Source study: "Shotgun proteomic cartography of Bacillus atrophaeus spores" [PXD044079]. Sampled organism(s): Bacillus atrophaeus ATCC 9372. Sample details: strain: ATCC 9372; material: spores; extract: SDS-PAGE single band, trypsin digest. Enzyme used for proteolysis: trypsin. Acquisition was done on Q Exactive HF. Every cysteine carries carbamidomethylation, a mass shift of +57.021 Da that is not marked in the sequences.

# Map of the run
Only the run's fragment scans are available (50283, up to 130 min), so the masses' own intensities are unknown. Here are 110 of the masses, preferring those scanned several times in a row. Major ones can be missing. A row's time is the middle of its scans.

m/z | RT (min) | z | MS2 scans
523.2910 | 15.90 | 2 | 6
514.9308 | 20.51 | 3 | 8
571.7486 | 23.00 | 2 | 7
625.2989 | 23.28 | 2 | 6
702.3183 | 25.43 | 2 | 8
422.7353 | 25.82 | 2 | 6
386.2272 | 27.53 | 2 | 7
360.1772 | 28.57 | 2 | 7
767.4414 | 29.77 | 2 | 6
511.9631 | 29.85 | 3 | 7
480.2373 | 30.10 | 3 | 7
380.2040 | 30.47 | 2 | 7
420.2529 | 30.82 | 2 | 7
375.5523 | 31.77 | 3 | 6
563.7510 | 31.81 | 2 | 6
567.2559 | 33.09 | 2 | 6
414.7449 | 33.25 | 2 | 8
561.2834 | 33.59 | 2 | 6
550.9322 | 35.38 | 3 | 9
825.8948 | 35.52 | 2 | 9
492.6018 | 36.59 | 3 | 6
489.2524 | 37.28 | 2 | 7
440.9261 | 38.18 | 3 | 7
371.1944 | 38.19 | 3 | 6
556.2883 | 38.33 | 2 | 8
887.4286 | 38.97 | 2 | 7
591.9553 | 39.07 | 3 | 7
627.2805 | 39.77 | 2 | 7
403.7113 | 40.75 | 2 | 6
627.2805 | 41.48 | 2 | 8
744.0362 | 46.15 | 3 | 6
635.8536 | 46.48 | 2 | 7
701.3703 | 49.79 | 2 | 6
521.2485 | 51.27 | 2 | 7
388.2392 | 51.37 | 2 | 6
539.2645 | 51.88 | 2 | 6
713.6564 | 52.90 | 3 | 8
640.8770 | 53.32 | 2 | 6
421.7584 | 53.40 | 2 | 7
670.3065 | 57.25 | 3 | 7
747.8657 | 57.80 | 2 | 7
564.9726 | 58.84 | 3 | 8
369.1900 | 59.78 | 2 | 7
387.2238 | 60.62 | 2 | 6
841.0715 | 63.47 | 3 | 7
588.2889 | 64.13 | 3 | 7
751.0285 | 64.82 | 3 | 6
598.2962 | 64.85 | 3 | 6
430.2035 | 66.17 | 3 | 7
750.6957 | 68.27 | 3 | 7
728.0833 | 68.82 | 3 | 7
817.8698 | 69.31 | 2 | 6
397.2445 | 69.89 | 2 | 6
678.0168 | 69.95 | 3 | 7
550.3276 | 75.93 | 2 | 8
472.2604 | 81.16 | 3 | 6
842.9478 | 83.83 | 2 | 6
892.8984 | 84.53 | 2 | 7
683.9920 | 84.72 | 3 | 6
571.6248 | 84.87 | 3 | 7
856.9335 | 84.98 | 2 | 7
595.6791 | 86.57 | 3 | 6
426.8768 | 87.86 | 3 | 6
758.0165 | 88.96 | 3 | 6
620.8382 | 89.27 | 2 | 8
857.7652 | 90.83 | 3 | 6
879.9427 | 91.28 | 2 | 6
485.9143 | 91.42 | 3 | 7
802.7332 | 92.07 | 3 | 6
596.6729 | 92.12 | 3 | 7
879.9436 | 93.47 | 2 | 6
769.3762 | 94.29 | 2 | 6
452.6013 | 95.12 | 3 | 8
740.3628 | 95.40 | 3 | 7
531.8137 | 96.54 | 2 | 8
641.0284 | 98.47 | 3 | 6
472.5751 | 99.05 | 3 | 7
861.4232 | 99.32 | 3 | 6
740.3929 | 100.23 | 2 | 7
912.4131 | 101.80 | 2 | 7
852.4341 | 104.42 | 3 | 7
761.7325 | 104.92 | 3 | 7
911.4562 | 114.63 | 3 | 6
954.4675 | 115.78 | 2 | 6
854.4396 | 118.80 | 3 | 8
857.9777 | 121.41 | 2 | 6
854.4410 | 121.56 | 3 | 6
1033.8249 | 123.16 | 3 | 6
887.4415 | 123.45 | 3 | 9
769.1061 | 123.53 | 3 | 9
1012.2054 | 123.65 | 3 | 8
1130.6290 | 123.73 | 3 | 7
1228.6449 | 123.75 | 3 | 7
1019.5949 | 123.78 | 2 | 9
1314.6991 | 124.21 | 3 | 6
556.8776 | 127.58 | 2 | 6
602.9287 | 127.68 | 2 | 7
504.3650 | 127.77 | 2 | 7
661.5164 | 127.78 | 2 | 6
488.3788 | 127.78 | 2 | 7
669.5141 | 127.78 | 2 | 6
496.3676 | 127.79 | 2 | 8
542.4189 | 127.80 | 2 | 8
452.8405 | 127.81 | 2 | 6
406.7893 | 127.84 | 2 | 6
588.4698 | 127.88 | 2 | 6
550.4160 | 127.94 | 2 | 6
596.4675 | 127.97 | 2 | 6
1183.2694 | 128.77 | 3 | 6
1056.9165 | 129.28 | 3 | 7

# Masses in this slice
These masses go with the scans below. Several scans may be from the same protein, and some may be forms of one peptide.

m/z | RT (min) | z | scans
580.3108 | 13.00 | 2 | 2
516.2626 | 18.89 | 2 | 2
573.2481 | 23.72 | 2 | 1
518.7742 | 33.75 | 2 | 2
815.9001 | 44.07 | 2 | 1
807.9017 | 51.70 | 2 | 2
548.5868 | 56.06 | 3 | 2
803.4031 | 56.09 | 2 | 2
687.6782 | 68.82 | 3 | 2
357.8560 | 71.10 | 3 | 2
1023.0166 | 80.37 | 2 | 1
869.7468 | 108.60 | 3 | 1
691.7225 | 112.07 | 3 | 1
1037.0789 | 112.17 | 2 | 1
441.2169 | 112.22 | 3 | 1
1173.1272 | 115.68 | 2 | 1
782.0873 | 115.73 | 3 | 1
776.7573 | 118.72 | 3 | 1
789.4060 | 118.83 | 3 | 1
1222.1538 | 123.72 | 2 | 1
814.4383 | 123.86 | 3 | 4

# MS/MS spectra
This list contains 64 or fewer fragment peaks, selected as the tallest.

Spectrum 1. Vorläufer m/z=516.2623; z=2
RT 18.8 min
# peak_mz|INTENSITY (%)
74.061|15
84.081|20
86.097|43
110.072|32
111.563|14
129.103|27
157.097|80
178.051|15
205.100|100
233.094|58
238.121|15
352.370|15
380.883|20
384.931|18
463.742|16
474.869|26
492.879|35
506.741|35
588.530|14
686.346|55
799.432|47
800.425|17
Best candidate: TMITAEHTK, 90%
Source protein: 8-amino-7-ketopelargonate synthase (BATR1942_06300, A0ABM5LWI7)
Assignments: a2 = 205.100, b2 = 233.094, y6 = 686.346, y7 = 799.432, imm. L/I = 86.097, imm. H = 110.072, y1-H2O = 129.103, imm. K-NH3 = 84.081, a1 = 74.061

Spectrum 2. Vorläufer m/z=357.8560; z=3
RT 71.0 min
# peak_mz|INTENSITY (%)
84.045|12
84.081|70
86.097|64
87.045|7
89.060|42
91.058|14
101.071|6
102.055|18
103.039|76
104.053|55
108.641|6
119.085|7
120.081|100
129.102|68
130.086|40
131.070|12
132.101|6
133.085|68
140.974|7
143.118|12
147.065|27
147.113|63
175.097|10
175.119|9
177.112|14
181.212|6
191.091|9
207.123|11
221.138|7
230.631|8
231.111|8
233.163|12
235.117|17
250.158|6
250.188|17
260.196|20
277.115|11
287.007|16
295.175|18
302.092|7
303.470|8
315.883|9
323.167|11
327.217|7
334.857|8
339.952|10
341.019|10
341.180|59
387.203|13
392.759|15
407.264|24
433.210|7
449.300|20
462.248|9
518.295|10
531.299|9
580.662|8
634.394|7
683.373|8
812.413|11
Best candidate: MKEFEFLK, 99%
Source protein: 8-amino-7-ketopelargonate synthase (BATR1942_06300, A0ABM5LWI7)
Assignments: imm. F = 120.081, imm. K-NH3 = 84.081, y1-H2O = 129.102, imm. L/I = 86.097, y1 = 147.113, imm. M = 104.053, y1-NH3 = 130.086, y3 = 407.264, y2 = 260.196, imm. E = 102.055, imm. E-H2O = 84.045, y6 = 812.413, y4-H2O = 518.295, y7-NH3++ = 462.248, y5 = 683.373

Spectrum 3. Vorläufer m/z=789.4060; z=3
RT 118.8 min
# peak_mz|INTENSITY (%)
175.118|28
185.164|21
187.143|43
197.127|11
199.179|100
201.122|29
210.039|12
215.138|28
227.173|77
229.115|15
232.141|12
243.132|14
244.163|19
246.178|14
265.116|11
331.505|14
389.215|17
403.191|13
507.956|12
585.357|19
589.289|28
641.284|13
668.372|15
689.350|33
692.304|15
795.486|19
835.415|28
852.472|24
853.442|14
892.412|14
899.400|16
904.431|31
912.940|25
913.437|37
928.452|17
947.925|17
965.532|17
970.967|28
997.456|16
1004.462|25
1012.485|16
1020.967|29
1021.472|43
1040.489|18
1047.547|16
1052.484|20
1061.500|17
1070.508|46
Best candidate: LIVTDGVFSMDGNIAPLPEIVK and a calcium ion in place of two protons (+37.947 Da), position not fixed by the fragments, 40% or something else, 60%
Source protein: 8-amino-7-ketopelargonate synthase (BATR1942_06300, A0ABM5LWI7), if the peptide is right
Assignments: a2 = 199.179, b2 = 227.173, y20++ = 1070.508, y19++ iso1 = 1021.472, y17++ iso1 = 913.437, y17-NH3++ = 904.431, y19++ = 1020.967, y17++ = 912.940, y5 = 585.357, y7 = 795.486, y20-H2O++ = 1061.500, y2 = 246.178

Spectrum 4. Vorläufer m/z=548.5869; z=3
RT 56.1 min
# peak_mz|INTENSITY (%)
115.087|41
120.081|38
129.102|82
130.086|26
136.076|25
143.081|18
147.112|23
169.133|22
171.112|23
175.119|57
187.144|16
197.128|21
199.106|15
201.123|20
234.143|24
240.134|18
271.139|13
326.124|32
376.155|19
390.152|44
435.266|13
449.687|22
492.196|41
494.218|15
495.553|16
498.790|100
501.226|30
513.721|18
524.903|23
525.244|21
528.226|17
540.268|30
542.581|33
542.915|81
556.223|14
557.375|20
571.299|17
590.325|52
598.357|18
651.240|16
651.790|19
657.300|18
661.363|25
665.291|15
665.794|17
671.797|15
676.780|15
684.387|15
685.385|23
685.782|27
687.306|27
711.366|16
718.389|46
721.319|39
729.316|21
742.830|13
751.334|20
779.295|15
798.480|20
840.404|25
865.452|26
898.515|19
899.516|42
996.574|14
Best candidate: AAQAAAEQFGAGTASVR, carrying a calcium ion in place of two protons (+37.947 Da) at an undetermined site, 90%
Source protein: 8-amino-7-ketopelargonate synthase (BATR1942_06300, A0ABM5LWI7)
Assignments: p-NH3+++ = 542.915, y1 = 175.119, y6 = 590.325, y8 = 718.389, a2 = 115.087, imm. F = 120.081, p-H2O+++ = 542.581, y15+++ = 501.226, y14++ = 687.306, y9 = 865.452, y7 = 661.363, y16+++ = 524.903, y15++ = 751.334, y13++ = 651.790, b2 = 143.081, b7 = 651.240, b8 = 779.295, b3 = 271.139, y15-NH3++ = 742.830

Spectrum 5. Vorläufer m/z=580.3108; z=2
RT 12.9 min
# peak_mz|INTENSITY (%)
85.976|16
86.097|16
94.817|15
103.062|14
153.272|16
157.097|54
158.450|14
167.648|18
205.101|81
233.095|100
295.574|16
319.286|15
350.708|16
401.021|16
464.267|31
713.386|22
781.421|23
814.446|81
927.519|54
Compared with scan 1, the neutral mass is about 128.10 Da heavier. Shared peaks include scan 1's b2. Shifted by that mass: that scan's y6 to 814.446 (y7 here), y7 to 927.519 (y8 here).
Best candidate: TMITAEHTKK, 90%
Source protein: 8-amino-7-ketopelargonate synthase (BATR1942_06300, A0ABM5LWI7)
Assignments: b2 = 233.095, y7 = 814.446, a2 = 205.101, y8 = 927.519, y8++ = 464.267, y6 = 713.386, imm. L/I = 86.097

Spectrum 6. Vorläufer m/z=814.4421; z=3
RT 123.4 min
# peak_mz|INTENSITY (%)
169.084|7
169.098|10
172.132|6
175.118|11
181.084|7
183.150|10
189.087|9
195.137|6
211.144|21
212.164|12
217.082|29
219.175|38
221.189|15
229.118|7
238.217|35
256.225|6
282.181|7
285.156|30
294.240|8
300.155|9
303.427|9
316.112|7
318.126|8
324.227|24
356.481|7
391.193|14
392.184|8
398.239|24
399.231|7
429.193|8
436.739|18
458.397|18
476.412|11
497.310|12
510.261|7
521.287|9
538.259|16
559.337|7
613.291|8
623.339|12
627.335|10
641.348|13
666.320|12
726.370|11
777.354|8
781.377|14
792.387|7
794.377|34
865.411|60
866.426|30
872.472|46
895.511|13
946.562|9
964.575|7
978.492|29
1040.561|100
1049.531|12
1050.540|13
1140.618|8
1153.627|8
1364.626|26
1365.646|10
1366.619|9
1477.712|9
Best candidate: SETPILPIIIGEEALAQQFSER, 90%
Source protein: 8-amino-7-ketopelargonate synthase (BATR1942_06300, A0ABM5LWI7)
Assignments: y7 = 865.411, y6 = 794.377, b2 = 217.082, y8 = 978.492, y12 = 1364.626, internal-PIL = 324.227, y4 = 538.259, y3 = 391.193, b6 = 641.348, y9 iso1 = 1050.540, y5 = 666.320, b6-H2O = 623.339, y9 = 1049.531, y1 = 175.118, y13 = 1477.712, internal-IGE = 300.155, a2 = 189.087, b9-H2O = 946.562, y6-NH3 = 777.354, b3 = 318.126, internal-IGEE = 429.193, b9 = 964.575, internal-GEE = 316.112, b5-H2O = 510.261

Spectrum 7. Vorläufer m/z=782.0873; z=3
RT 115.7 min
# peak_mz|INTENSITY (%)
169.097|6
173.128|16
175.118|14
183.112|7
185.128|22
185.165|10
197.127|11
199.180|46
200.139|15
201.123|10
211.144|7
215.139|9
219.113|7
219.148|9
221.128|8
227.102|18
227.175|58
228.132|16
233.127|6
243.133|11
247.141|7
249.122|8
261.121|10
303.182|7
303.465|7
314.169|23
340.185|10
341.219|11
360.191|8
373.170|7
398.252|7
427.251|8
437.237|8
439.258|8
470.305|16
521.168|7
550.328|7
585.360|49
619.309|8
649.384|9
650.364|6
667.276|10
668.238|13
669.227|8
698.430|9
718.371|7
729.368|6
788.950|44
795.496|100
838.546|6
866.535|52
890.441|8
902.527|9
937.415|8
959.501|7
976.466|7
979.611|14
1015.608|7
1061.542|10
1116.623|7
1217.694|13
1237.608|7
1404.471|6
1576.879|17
Best candidate: LIVTDGVFSM[Oxidation]DGNIAPLPEIVK, 90%
Source protein: 8-amino-7-ketopelargonate synthase (BATR1942_06300, A0ABM5LWI7)
Assignments: y7 = 795.496, b2 = 227.175, y8 = 866.535, y5 = 585.360, a2 = 199.180, internal-IA = 185.128, internal-PE = 227.102, internal-NI = 228.132, internal-VT-CO = 173.128, internal-NI-CO = 200.139, y9 = 979.611, internal-EI = 243.133, internal-LPE = 340.185, b10-H2O = 1061.542, internal-VT = 201.123, internal-EI-CO = 215.139, internal-PLPE = 437.237, y7++ = 398.252, internal-VTDG = 373.170, internal-VT-H2O = 183.112, internal-PL = 211.144, internal-AP = 169.097

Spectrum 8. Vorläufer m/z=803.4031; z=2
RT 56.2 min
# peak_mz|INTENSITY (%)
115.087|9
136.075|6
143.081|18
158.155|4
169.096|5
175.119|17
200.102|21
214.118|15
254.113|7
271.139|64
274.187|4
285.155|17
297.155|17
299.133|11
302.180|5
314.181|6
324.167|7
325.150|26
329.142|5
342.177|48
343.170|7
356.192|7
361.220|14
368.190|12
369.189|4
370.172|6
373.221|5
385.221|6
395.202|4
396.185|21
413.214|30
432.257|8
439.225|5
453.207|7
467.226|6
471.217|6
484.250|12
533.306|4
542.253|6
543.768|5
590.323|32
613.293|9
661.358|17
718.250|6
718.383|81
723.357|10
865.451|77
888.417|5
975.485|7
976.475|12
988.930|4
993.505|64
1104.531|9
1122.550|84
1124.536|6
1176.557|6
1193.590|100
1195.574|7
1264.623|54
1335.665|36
Compared with scan 4, the neutral mass is about 37.95 Da lighter. The peaks in common include that scan's b2, b3, y1, y6, y7, y8 and y9. Shifted by that mass: that scan's b7 to 613.293.
Best candidate: AAQAAAEQFGAGTASVR, 99%
Source protein: 8-amino-7-ketopelargonate synthase (BATR1942_06300, A0ABM5LWI7)
Assignments: y12 = 1193.590, y11 = 1122.550, y8 = 718.383, y9 = 865.451, b3 = 271.139, y10 = 993.505, y13 = 1264.623, b4 = 342.177, y14 = 1335.665, y6 = 590.323, b5 = 413.214, b4-NH3 = 325.150, b5-NH3 = 396.185, internal-AQ = 200.102, b2 = 143.081, y7 = 661.358, y1 = 175.119, internal-AAA = 214.118, y3 = 361.220, b6 = 484.250, y10-NH3 = 976.475, y15-H2O++ = 723.357, b7 = 613.293, y11-H2O = 1104.531, a2 = 115.087, y4 = 432.257, b3-NH3 = 254.113, b4-H2O = 324.167, b6-NH3 = 467.226, a5 = 385.221, y12-NH3 = 1176.557, a4 = 314.181, internal-AEQ = 329.142, b9 = 888.417, y5 = 533.306, y2 = 274.187, b5-H2O = 395.202

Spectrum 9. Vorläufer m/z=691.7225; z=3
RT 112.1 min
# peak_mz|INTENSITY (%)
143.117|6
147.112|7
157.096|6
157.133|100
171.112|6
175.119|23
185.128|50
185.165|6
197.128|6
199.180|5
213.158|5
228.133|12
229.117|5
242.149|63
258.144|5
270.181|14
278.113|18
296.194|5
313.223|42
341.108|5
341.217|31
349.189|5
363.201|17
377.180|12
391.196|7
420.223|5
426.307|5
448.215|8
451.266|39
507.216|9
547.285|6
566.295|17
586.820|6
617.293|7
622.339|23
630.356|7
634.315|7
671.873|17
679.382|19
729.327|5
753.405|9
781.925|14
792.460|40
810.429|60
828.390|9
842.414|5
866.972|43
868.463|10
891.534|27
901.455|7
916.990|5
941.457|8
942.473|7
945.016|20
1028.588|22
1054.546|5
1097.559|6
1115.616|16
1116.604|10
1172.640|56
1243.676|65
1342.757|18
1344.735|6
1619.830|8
Best candidate: AIGVLGGYVAGSHVLIDYLR, 99%
Source protein: 8-amino-7-ketopelargonate synthase (BATR1942_06300, A0ABM5LWI7)
Assignments: a2 = 157.133, y11 = 1243.676, b3 = 242.149, y15++ = 810.429, y10 = 1172.640, b2 = 185.128, y16++ = 866.972, a4 = 313.223, y6 = 792.460, y3 = 451.266, b4 = 341.217, y7 = 891.534, y11++ = 622.339, y1 = 175.119, y8 = 1028.588, y18++ = 945.016, y5 = 679.382, internal-GGY = 278.113, y12 = 1342.757, y4 = 566.295, y12++ = 671.873, y9 = 1115.616, y14++ = 781.925, internal-IGV = 270.181, internal-GGYV = 377.180, internal-LGG = 228.133, y13++ = 753.405, internal-LGGY = 391.196, internal-VL-CO = 185.165, y10++ = 586.820, internal-GV = 157.096, internal-IG-CO = 143.117, internal-IG = 171.112, internal-VL = 213.158, internal-ID = 229.117

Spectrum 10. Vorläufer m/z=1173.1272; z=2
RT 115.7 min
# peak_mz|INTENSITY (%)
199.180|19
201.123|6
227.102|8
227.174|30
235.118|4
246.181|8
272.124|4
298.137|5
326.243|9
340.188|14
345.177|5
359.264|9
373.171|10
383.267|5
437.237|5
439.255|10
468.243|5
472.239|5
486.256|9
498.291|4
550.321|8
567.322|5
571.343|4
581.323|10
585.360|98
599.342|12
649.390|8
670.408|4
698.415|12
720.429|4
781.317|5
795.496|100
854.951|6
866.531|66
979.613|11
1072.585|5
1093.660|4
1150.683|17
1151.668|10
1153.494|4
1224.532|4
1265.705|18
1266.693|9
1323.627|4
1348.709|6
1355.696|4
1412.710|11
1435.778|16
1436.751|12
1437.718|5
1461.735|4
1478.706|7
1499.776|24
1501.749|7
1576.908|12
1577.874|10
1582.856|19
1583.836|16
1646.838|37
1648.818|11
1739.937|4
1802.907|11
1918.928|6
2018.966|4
Best candidate: LIVTDGVFSM[Oxidation]DGNIAPLPEIVK isolated at M+1, 99%
Source protein: 8-amino-7-ketopelargonate synthase (BATR1942_06300, A0ABM5LWI7)
Assignments: y7 = 795.496, y5 = 585.360, y8 = 866.531, b2 = 227.174, y14 = 1499.776, a2 = 199.180, y12 = 1265.705, y11 = 1150.683, y14-CH4SO = 1435.778, internal-LPE = 340.188, b7 = 698.415, b6 = 599.342, y9 = 979.613, internal-VTDG = 373.171, b6-H2O = 581.323, internal-PEIV = 439.255, b3 = 326.243, y3 = 359.264, internal-PE = 227.102, internal-PLPEIV = 649.390, internal-PLPEI = 550.321, y2 = 246.181, b14 = 1478.706, internal-VT = 201.123, internal-PLPE = 437.237, y10 = 1093.660, a7 = 670.408, internal-DGV = 272.124, a6 = 571.343

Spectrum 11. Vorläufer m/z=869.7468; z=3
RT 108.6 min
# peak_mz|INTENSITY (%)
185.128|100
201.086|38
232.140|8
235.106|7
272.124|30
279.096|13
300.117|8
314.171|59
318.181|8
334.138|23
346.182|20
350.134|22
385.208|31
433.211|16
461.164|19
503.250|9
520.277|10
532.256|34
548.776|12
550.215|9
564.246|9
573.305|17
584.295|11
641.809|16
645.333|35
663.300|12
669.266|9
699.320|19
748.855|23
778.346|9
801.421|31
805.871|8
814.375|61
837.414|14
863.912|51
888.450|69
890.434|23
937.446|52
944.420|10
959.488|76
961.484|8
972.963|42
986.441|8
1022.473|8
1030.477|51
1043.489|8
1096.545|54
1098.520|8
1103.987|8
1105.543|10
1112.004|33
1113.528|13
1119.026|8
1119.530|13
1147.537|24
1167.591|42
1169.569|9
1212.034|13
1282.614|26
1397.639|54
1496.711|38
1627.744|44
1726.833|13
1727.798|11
Best candidate: LAEAYDAFVMVDDAHASGVLGENGR, 99%
Source protein: 8-amino-7-ketopelargonate synthase (BATR1942_06300, A0ABM5LWI7)
Assignments: b2 = 185.128, y10 = 959.488, y9 = 888.450, y16++ = 814.375, b3 = 314.171, y14 = 1397.639, y11 = 1096.545, y18++ = 937.446, y20++ = 1030.477, y17++ = 863.912, y16 = 1627.744, y12 = 1167.591, y19++ = 972.963, y15 = 1496.711, internal-AE = 201.086, y6 = 645.333, y21++ = 1112.004, b4 = 385.208, y8 = 801.421, internal-AEA = 272.124, y13 = 1282.614, y22++ = 1147.537, internal-DAF = 334.138, y15++ = 748.855, internal-AYD = 350.134, y3 = 346.182, y14++ = 699.320, internal-DAFV = 433.211, y13++ = 641.809, internal-YD = 279.096, y17 = 1726.833, y23++ = 1212.034, b6 = 663.300, y11++ = 548.776, y12++ = 584.295, y2 = 232.140, internal-AFV = 318.181, y16-NH3++ = 805.871, internal-AY = 235.106

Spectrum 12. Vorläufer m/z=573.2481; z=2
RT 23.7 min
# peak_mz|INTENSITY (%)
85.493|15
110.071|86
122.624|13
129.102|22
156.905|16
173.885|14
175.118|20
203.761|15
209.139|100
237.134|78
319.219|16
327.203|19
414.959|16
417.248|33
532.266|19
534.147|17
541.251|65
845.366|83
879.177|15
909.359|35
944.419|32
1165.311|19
Best candidate: HVDM[Oxidation]DDLER, 99%
Source protein: 8-amino-7-ketopelargonate synthase (BATR1942_06300, A0ABM5LWI7)
Assignments: a2 = 209.139, imm. H = 110.071, y7-CH4SO = 845.366, b2 = 237.134, p-CH4SO++ = 541.251, y7 = 909.359, y3 = 417.248, y1 = 175.118, y4 = 532.266

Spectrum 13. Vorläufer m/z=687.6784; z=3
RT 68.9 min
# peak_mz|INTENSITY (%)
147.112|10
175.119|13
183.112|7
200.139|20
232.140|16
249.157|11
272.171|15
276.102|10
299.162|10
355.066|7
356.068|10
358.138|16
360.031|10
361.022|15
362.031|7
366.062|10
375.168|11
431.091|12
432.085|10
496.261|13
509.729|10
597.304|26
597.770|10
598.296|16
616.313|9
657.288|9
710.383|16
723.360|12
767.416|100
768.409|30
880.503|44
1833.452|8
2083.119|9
Best candidate: QVM[Oxidation]QLSSNNYLGLTSHPR, 99%
Source protein: 8-amino-7-ketopelargonate synthase (BATR1942_06300, A0ABM5LWI7)
Assignments: y7 = 767.416, y8 = 880.503, y5 = 597.304, a2 = 200.139, y6 = 710.383, b5-H2O = 598.296, b3-NH3 = 358.138, y2 = 272.171, y4 = 496.261, y1 = 175.119, y13++ = 723.360, b3 = 375.168, y5++ = 299.162, internal-M[Oxidation]Q = 276.102, b5 = 616.313

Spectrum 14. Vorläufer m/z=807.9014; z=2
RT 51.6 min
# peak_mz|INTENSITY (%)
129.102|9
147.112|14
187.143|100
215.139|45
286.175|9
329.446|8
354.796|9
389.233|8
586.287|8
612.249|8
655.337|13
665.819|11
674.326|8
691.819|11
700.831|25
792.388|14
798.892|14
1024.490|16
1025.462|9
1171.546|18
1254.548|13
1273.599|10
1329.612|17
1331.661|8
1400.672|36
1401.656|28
Best candidate: TIAGTFTMHHELEK, 99%
Source protein: 8-amino-7-ketopelargonate synthase (BATR1942_06300, A0ABM5LWI7)
Assignments: a2 = 187.143, b2 = 215.139, y12 = 1400.672, y12++ = 700.831, y9 = 1171.546, y11 = 1329.612, y8 = 1024.490, p-H2O++ = 798.892, y1 = 147.112, y6 = 792.388, y5 = 655.337, y12-H2O++ = 691.819, b3 = 286.175, y1-H2O = 129.102, y9++ = 586.287, y3 = 389.233

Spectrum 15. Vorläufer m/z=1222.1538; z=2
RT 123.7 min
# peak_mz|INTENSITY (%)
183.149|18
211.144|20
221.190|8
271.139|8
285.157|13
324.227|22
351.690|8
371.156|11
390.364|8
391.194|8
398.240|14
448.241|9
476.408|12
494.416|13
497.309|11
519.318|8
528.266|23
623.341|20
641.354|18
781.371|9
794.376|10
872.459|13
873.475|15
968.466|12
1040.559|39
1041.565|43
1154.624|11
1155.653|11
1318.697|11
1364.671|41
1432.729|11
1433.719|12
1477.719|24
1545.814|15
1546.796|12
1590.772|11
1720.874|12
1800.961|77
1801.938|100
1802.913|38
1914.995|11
Best candidate: SETPILPIIIGEEALAQQFSER isolated at M+2, 60% or something else, 40%
Source protein: 8-amino-7-ketopelargonate synthase (BATR1942_06300, A0ABM5LWI7), if the peptide is right
Assignments: y16 = 1800.961, y13 = 1477.719, b5 = 528.266, internal-PIL = 324.227, b6-H2O = 623.341, b6 = 641.354, y6 = 794.376, y3 = 391.194

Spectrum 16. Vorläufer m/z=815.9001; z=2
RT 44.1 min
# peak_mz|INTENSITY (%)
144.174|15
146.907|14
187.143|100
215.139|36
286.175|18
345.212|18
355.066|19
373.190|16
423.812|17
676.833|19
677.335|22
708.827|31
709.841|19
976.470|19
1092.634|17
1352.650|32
Relative to scan 14, this peptide measures about 16.00 Da heavier. Shared peaks include scan 14's b2 and b3. Shifted by that mass, divided by the ion's charge: scan 14's y12++ to 708.827.
Best candidate: TIAGTFTM[Oxidation]HHELEK, 60% or something else, 40%
Source protein: 8-amino-7-ketopelargonate synthase (BATR1942_06300, A0ABM5LWI7), if the peptide is right
Assignments: a2 = 187.143, b2 = 215.139, y12++ = 708.827, y12-CH4SO++ iso1 = 677.335, y12-CH4SO++ = 676.833, b9 = 976.470, b3 = 286.175

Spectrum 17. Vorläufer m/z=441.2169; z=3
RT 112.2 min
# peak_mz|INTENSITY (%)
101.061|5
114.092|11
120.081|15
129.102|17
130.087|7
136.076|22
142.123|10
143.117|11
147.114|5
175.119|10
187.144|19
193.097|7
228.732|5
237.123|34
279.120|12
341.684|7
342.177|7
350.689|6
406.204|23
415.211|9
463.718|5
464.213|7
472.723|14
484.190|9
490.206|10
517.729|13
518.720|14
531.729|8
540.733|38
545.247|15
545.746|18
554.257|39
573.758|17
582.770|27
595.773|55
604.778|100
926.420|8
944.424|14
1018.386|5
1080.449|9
Best candidate: no peptide assigned

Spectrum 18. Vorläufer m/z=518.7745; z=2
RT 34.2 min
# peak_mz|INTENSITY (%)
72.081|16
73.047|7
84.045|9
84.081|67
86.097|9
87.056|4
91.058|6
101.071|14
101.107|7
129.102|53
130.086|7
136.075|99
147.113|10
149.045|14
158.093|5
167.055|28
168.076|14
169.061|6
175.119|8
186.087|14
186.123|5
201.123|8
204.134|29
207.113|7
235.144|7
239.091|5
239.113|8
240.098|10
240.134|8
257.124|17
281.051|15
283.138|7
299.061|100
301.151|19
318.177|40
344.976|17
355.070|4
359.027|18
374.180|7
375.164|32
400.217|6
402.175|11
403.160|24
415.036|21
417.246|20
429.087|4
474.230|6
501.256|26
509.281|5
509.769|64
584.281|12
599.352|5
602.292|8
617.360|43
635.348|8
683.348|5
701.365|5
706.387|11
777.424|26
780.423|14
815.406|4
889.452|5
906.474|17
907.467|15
Best candidate: QGAYVTVNGK, 99%
Source protein: 8-amino-7-ketopelargonate synthase (BATR1942_06300, A0ABM5LWI7)
Assignments: imm. Y = 136.075, imm. K-NH3 = 84.081, p-H2O++ = 509.769, y1-H2O = 129.102, y6 = 617.360, y3 = 318.177, y2 = 204.134, b4-NH3 = 403.160, y4 = 417.246, y3-NH3 = 301.151, b3 = 257.124, imm. V = 72.081, y7 = 780.423, a1 = 101.071, b2-H2O = 168.076, b2 = 186.087, b4-H2O = 402.175, y1 = 147.113, b3-NH3 = 240.098, imm. Q-NH3 = 84.045, b3-H2O = 239.113, internal-VT = 201.123, b6-H2O = 602.292, y1-NH3 = 130.086, imm. K = 101.107, y4-NH3 = 400.217, b2-NH3 = 169.061, b7-H2O = 701.365, y2-H2O = 186.123, a2 = 158.093, y6-H2O = 599.352, b8-H2O = 815.406, imm. N = 87.056

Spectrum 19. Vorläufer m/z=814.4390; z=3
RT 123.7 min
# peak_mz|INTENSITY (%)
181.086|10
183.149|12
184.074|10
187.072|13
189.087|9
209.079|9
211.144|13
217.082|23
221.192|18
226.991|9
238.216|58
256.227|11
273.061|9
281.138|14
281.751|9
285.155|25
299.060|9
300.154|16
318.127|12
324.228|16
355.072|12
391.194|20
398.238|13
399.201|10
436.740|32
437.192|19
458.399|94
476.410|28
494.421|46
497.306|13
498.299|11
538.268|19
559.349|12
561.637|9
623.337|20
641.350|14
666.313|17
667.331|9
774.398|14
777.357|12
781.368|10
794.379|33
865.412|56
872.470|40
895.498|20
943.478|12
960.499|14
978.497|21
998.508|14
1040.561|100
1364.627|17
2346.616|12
The same precursor as scan 6 and at about the same time. Recurring here: that scan's b6, y3, y4, y5, y6, y7, y8 and y12.
Best candidate: SETPILPIIIGEEALAQQFSER, 90%
Source protein: 8-amino-7-ketopelargonate synthase (BATR1942_06300, A0ABM5LWI7)
Assignments: y7 = 865.412, y6 = 794.379, b2 = 217.082, y8 = 978.497, y3 = 391.194, b6-H2O = 623.337, y4 = 538.268, y12 = 1364.627, y5 = 666.313, internal-PIL = 324.228, internal-IGE = 300.154, y8-H2O = 960.499, b6 = 641.350, b3 = 318.127, y6-NH3 = 777.357, a2 = 189.087
Probable co-eluting peptide: GVQLVLDAVLDYLPAPTDVEAIK (3+, m/z 813.79): b3 = 285.155, b4 = 398.238, b5 = 497.306, y8 = 872.470, y10 = 1040.561

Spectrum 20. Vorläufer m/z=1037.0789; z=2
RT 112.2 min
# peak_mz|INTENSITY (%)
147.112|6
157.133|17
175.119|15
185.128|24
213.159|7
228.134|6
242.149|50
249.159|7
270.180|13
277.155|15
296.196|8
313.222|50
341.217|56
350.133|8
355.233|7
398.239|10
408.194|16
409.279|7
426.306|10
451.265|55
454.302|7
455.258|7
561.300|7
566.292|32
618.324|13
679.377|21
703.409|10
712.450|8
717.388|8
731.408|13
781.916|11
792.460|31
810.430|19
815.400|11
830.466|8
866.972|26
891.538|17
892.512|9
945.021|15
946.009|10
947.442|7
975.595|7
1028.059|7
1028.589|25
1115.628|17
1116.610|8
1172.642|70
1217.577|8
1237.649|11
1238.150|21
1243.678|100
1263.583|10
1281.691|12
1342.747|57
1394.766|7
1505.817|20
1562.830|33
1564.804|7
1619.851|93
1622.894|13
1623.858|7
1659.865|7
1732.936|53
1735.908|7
The same neutral mass as scan 9, in a different charge state and at about the same time. Shared peaks include scan 9's y9, y10, y11, y12, y14++, y15++, y16++ and y18++.
Best candidate: AIGVLGGYVAGSHVLIDYLR, 99%
Source protein: 8-amino-7-ketopelargonate synthase (BATR1942_06300, A0ABM5LWI7)
Assignments: y11 = 1243.678, y15 = 1619.851, y10 = 1172.642, y12 = 1342.747, b4 = 341.217, y3 = 451.265, y16 = 1732.936, b3 = 242.149, y14 = 1562.830, y4 = 566.292, y6 = 792.460, y16++ = 866.972, y8 = 1028.589, b2 = 185.128, y5 = 679.377, y13 = 1505.817, y15++ = 810.430, y9 = 1115.628, a2 = 157.133, internal-YL = 277.155, y1 = 175.119, y18++ = 945.021, internal-IGV = 270.180, b17 = 1622.894, b8 = 731.408, b14 = 1281.691, y14++ = 781.916, a8 = 703.409, b5 = 454.302, internal-YL-CO = 249.159, internal-VL = 213.159, b15 = 1394.766, internal-LGG = 228.134
Probable co-eluting peptide: KLALVFGVFPESGQNATSTDQMLDDAVQK (3+, m/z 1037.19): y1 = 147.112, b3 = 313.222, b4 = 426.306, b9 = 975.595, y11 = 1263.583

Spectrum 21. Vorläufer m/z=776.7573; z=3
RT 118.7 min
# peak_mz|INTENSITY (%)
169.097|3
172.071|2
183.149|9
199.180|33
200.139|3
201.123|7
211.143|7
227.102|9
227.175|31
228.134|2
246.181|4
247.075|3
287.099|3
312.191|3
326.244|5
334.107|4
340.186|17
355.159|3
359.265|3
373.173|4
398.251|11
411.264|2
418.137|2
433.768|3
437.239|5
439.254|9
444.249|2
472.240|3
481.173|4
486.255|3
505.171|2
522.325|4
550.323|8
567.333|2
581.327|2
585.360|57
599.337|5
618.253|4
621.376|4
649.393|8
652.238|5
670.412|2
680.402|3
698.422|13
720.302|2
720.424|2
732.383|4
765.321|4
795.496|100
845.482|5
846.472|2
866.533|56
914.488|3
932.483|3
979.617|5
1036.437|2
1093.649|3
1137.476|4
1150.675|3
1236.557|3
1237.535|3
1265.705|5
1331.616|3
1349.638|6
Relative to scan 7, the neutral mass is about 15.99 Da lighter. The peaks in common include that scan's b2, y5, y7, y7++, y8 and y9.
Best candidate: LIVTDGVFSMDGNIAPLPEIVK, 99%
Source protein: 8-amino-7-ketopelargonate synthase (BATR1942_06300, A0ABM5LWI7)
Assignments: y7 = 795.496, y5 = 585.360, y8 = 866.533, a2 = 199.180, b2 = 227.175, internal-LPE = 340.186, y7++ = 398.251, internal-PEIV = 439.254, internal-PE = 227.102, internal-PL-CO = 183.149, internal-PLPEI = 550.323, internal-PLPEIV = 649.393, internal-PL = 211.143, internal-VT = 201.123, b13 = 1349.638, b6 = 599.337, internal-PLPE = 437.239, b3 = 326.244, y9 = 979.617, y12 = 1265.705, b8 = 845.482, internal-FSMD = 481.173, internal-VTDG = 373.173, y2 = 246.181, internal-SMD = 334.107, y3 = 359.265, internal-DGN = 287.099, internal-NI-CO = 200.139, y8++ = 433.768, y11 = 1150.675, b13-H2O = 1331.616, internal-AP = 169.097, b9-H2O = 914.488, b7-H2O = 680.402, internal-MD = 247.075, b6-H2O = 581.327, internal-MDGN = 418.137, internal-GN = 172.071, internal-NI = 228.134, y11-NH3++ = 567.333

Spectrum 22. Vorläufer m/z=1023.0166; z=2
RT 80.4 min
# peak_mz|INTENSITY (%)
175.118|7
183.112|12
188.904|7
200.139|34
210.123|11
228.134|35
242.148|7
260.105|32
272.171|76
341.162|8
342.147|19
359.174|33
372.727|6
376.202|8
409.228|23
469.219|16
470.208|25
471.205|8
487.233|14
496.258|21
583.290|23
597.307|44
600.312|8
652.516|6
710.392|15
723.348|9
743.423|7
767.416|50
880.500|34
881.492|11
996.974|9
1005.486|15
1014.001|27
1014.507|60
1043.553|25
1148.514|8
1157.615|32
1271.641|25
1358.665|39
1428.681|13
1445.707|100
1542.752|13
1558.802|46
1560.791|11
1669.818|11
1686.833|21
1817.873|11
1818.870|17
Compared with scan 13, the neutral mass is about 15.99 Da lighter. Recurring here: scan 13's y1, y2, y4, y5, y6, y7, y8 and y13++. Moved by the same mass: that scan's b3 to 359.174, b5 to 600.312.
Best candidate: QVMQLSSNNYLGLTSHPR, 99%
Source protein: 8-amino-7-ketopelargonate synthase (BATR1942_06300, A0ABM5LWI7)
Assignments: y13 = 1445.707, y2 = 272.171, p-NH3++ = 1014.507, y7 = 767.416, y14 = 1558.802, y5 = 597.307, y12 = 1358.665, b2 = 228.134, a2 = 200.139, y8 = 880.500, b3 = 359.174, y10 = 1157.615, internal-MQ = 260.105, p-H2O++ = 1014.001, b4-NH3 = 470.208, y9 = 1043.553, y11 = 1271.641, y3 = 409.228, b5-NH3 = 583.290, y15 = 1686.833, y4 = 496.258, b3-NH3 = 342.147, y16 iso1 = 1818.870, b4-H2O = 469.219, y6 = 710.392, b4 = 487.233, y13-NH3 = 1428.681, y16 = 1817.873, b2-H2O = 210.123, y15-NH3 = 1669.818, y13++ = 723.348, b3-H2O = 341.162, b10-NH3 = 1148.514, b5 = 600.312, y1 = 175.118, internal-QL = 242.148

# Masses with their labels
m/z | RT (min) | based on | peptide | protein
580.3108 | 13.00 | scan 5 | TMITAEHTKK | 8-amino-7-ketopelargonate synthase (A0ABM5LWI7)
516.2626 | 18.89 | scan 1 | TMITAEHTK | 8-amino-7-ketopelargonate synthase (A0ABM5LWI7)
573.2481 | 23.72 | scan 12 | HVDM[Oxidation]DDLER | 8-amino-7-ketopelargonate synthase (A0ABM5LWI7)
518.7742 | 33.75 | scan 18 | QGAYVTVNGK | 8-amino-7-ketopelargonate synthase (A0ABM5LWI7)
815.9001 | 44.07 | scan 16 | TIAGTFTM[Oxidation]HHELEK (uncertain) | 8-amino-7-ketopelargonate synthase (A0ABM5LWI7), if the peptide is right
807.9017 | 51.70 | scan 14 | TIAGTFTMHHELEK | 8-amino-7-ketopelargonate synthase (A0ABM5LWI7)
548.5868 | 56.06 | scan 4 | AAQAAAEQFGAGTASVR with a calcium ion in place of two protons (+37.947 Da) (unlocalised) | 8-amino-7-ketopelargonate synthase (A0ABM5LWI7)
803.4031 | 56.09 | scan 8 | AAQAAAEQFGAGTASVR | 8-amino-7-ketopelargonate synthase (A0ABM5LWI7)
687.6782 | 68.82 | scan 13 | QVM[Oxidation]QLSSNNYLGLTSHPR | 8-amino-7-ketopelargonate synthase (A0ABM5LWI7)
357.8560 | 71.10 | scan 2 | MKEFEFLK | 8-amino-7-ketopelargonate synthase (A0ABM5LWI7)
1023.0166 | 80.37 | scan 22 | QVMQLSSNNYLGLTSHPR | 8-amino-7-ketopelargonate synthase (A0ABM5LWI7)
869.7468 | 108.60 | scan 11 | LAEAYDAFVMVDDAHASGVLGENGR | 8-amino-7-ketopelargonate synthase (A0ABM5LWI7)
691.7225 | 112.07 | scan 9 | AIGVLGGYVAGSHVLIDYLR | 8-amino-7-ketopelargonate synthase (A0ABM5LWI7)
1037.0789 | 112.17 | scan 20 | AIGVLGGYVAGSHVLIDYLR | 8-amino-7-ketopelargonate synthase (A0ABM5LWI7)
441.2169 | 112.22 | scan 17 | unassigned | -
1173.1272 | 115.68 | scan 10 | LIVTDGVFSM[Oxidation]DGNIAPLPEIVK isolated at M+1 | 8-amino-7-ketopelargonate synthase (A0ABM5LWI7)
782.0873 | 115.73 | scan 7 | LIVTDGVFSM[Oxidation]DGNIAPLPEIVK | 8-amino-7-ketopelargonate synthase (A0ABM5LWI7)
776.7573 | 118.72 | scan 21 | LIVTDGVFSMDGNIAPLPEIVK | 8-amino-7-ketopelargonate synthase (A0ABM5LWI7)
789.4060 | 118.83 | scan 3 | LIVTDGVFSMDGNIAPLPEIVK with a calcium ion in place of two protons (+37.947 Da) (unlocalised) (only a guess) | 8-amino-7-ketopelargonate synthase (A0ABM5LWI7), if the peptide is right
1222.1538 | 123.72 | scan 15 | SETPILPIIIGEEALAQQFSER isolated at M+2 (uncertain) | 8-amino-7-ketopelargonate synthase (A0ABM5LWI7), if the peptide is right
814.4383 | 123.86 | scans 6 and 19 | SETPILPIIIGEEALAQQFSER | 8-amino-7-ketopelargonate synthase (A0ABM5LWI7)

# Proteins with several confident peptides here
- Scans 1, 2, 4, 5, 6, 7, 8, 9, 10, 11, 12, 13, 14, 18, 19, 20, 21 and 22: 12 peptides of 8-amino-7-ketopelargonate synthase (BATR1942_06300, A0ABM5LWI7). These scans cover residues 1-8, 30-57, 61-91, 152-160, 172-218, 240-259, 317-338 and 363-372 of its 391 residues. Scans 3, 15 and 16 may belong here too.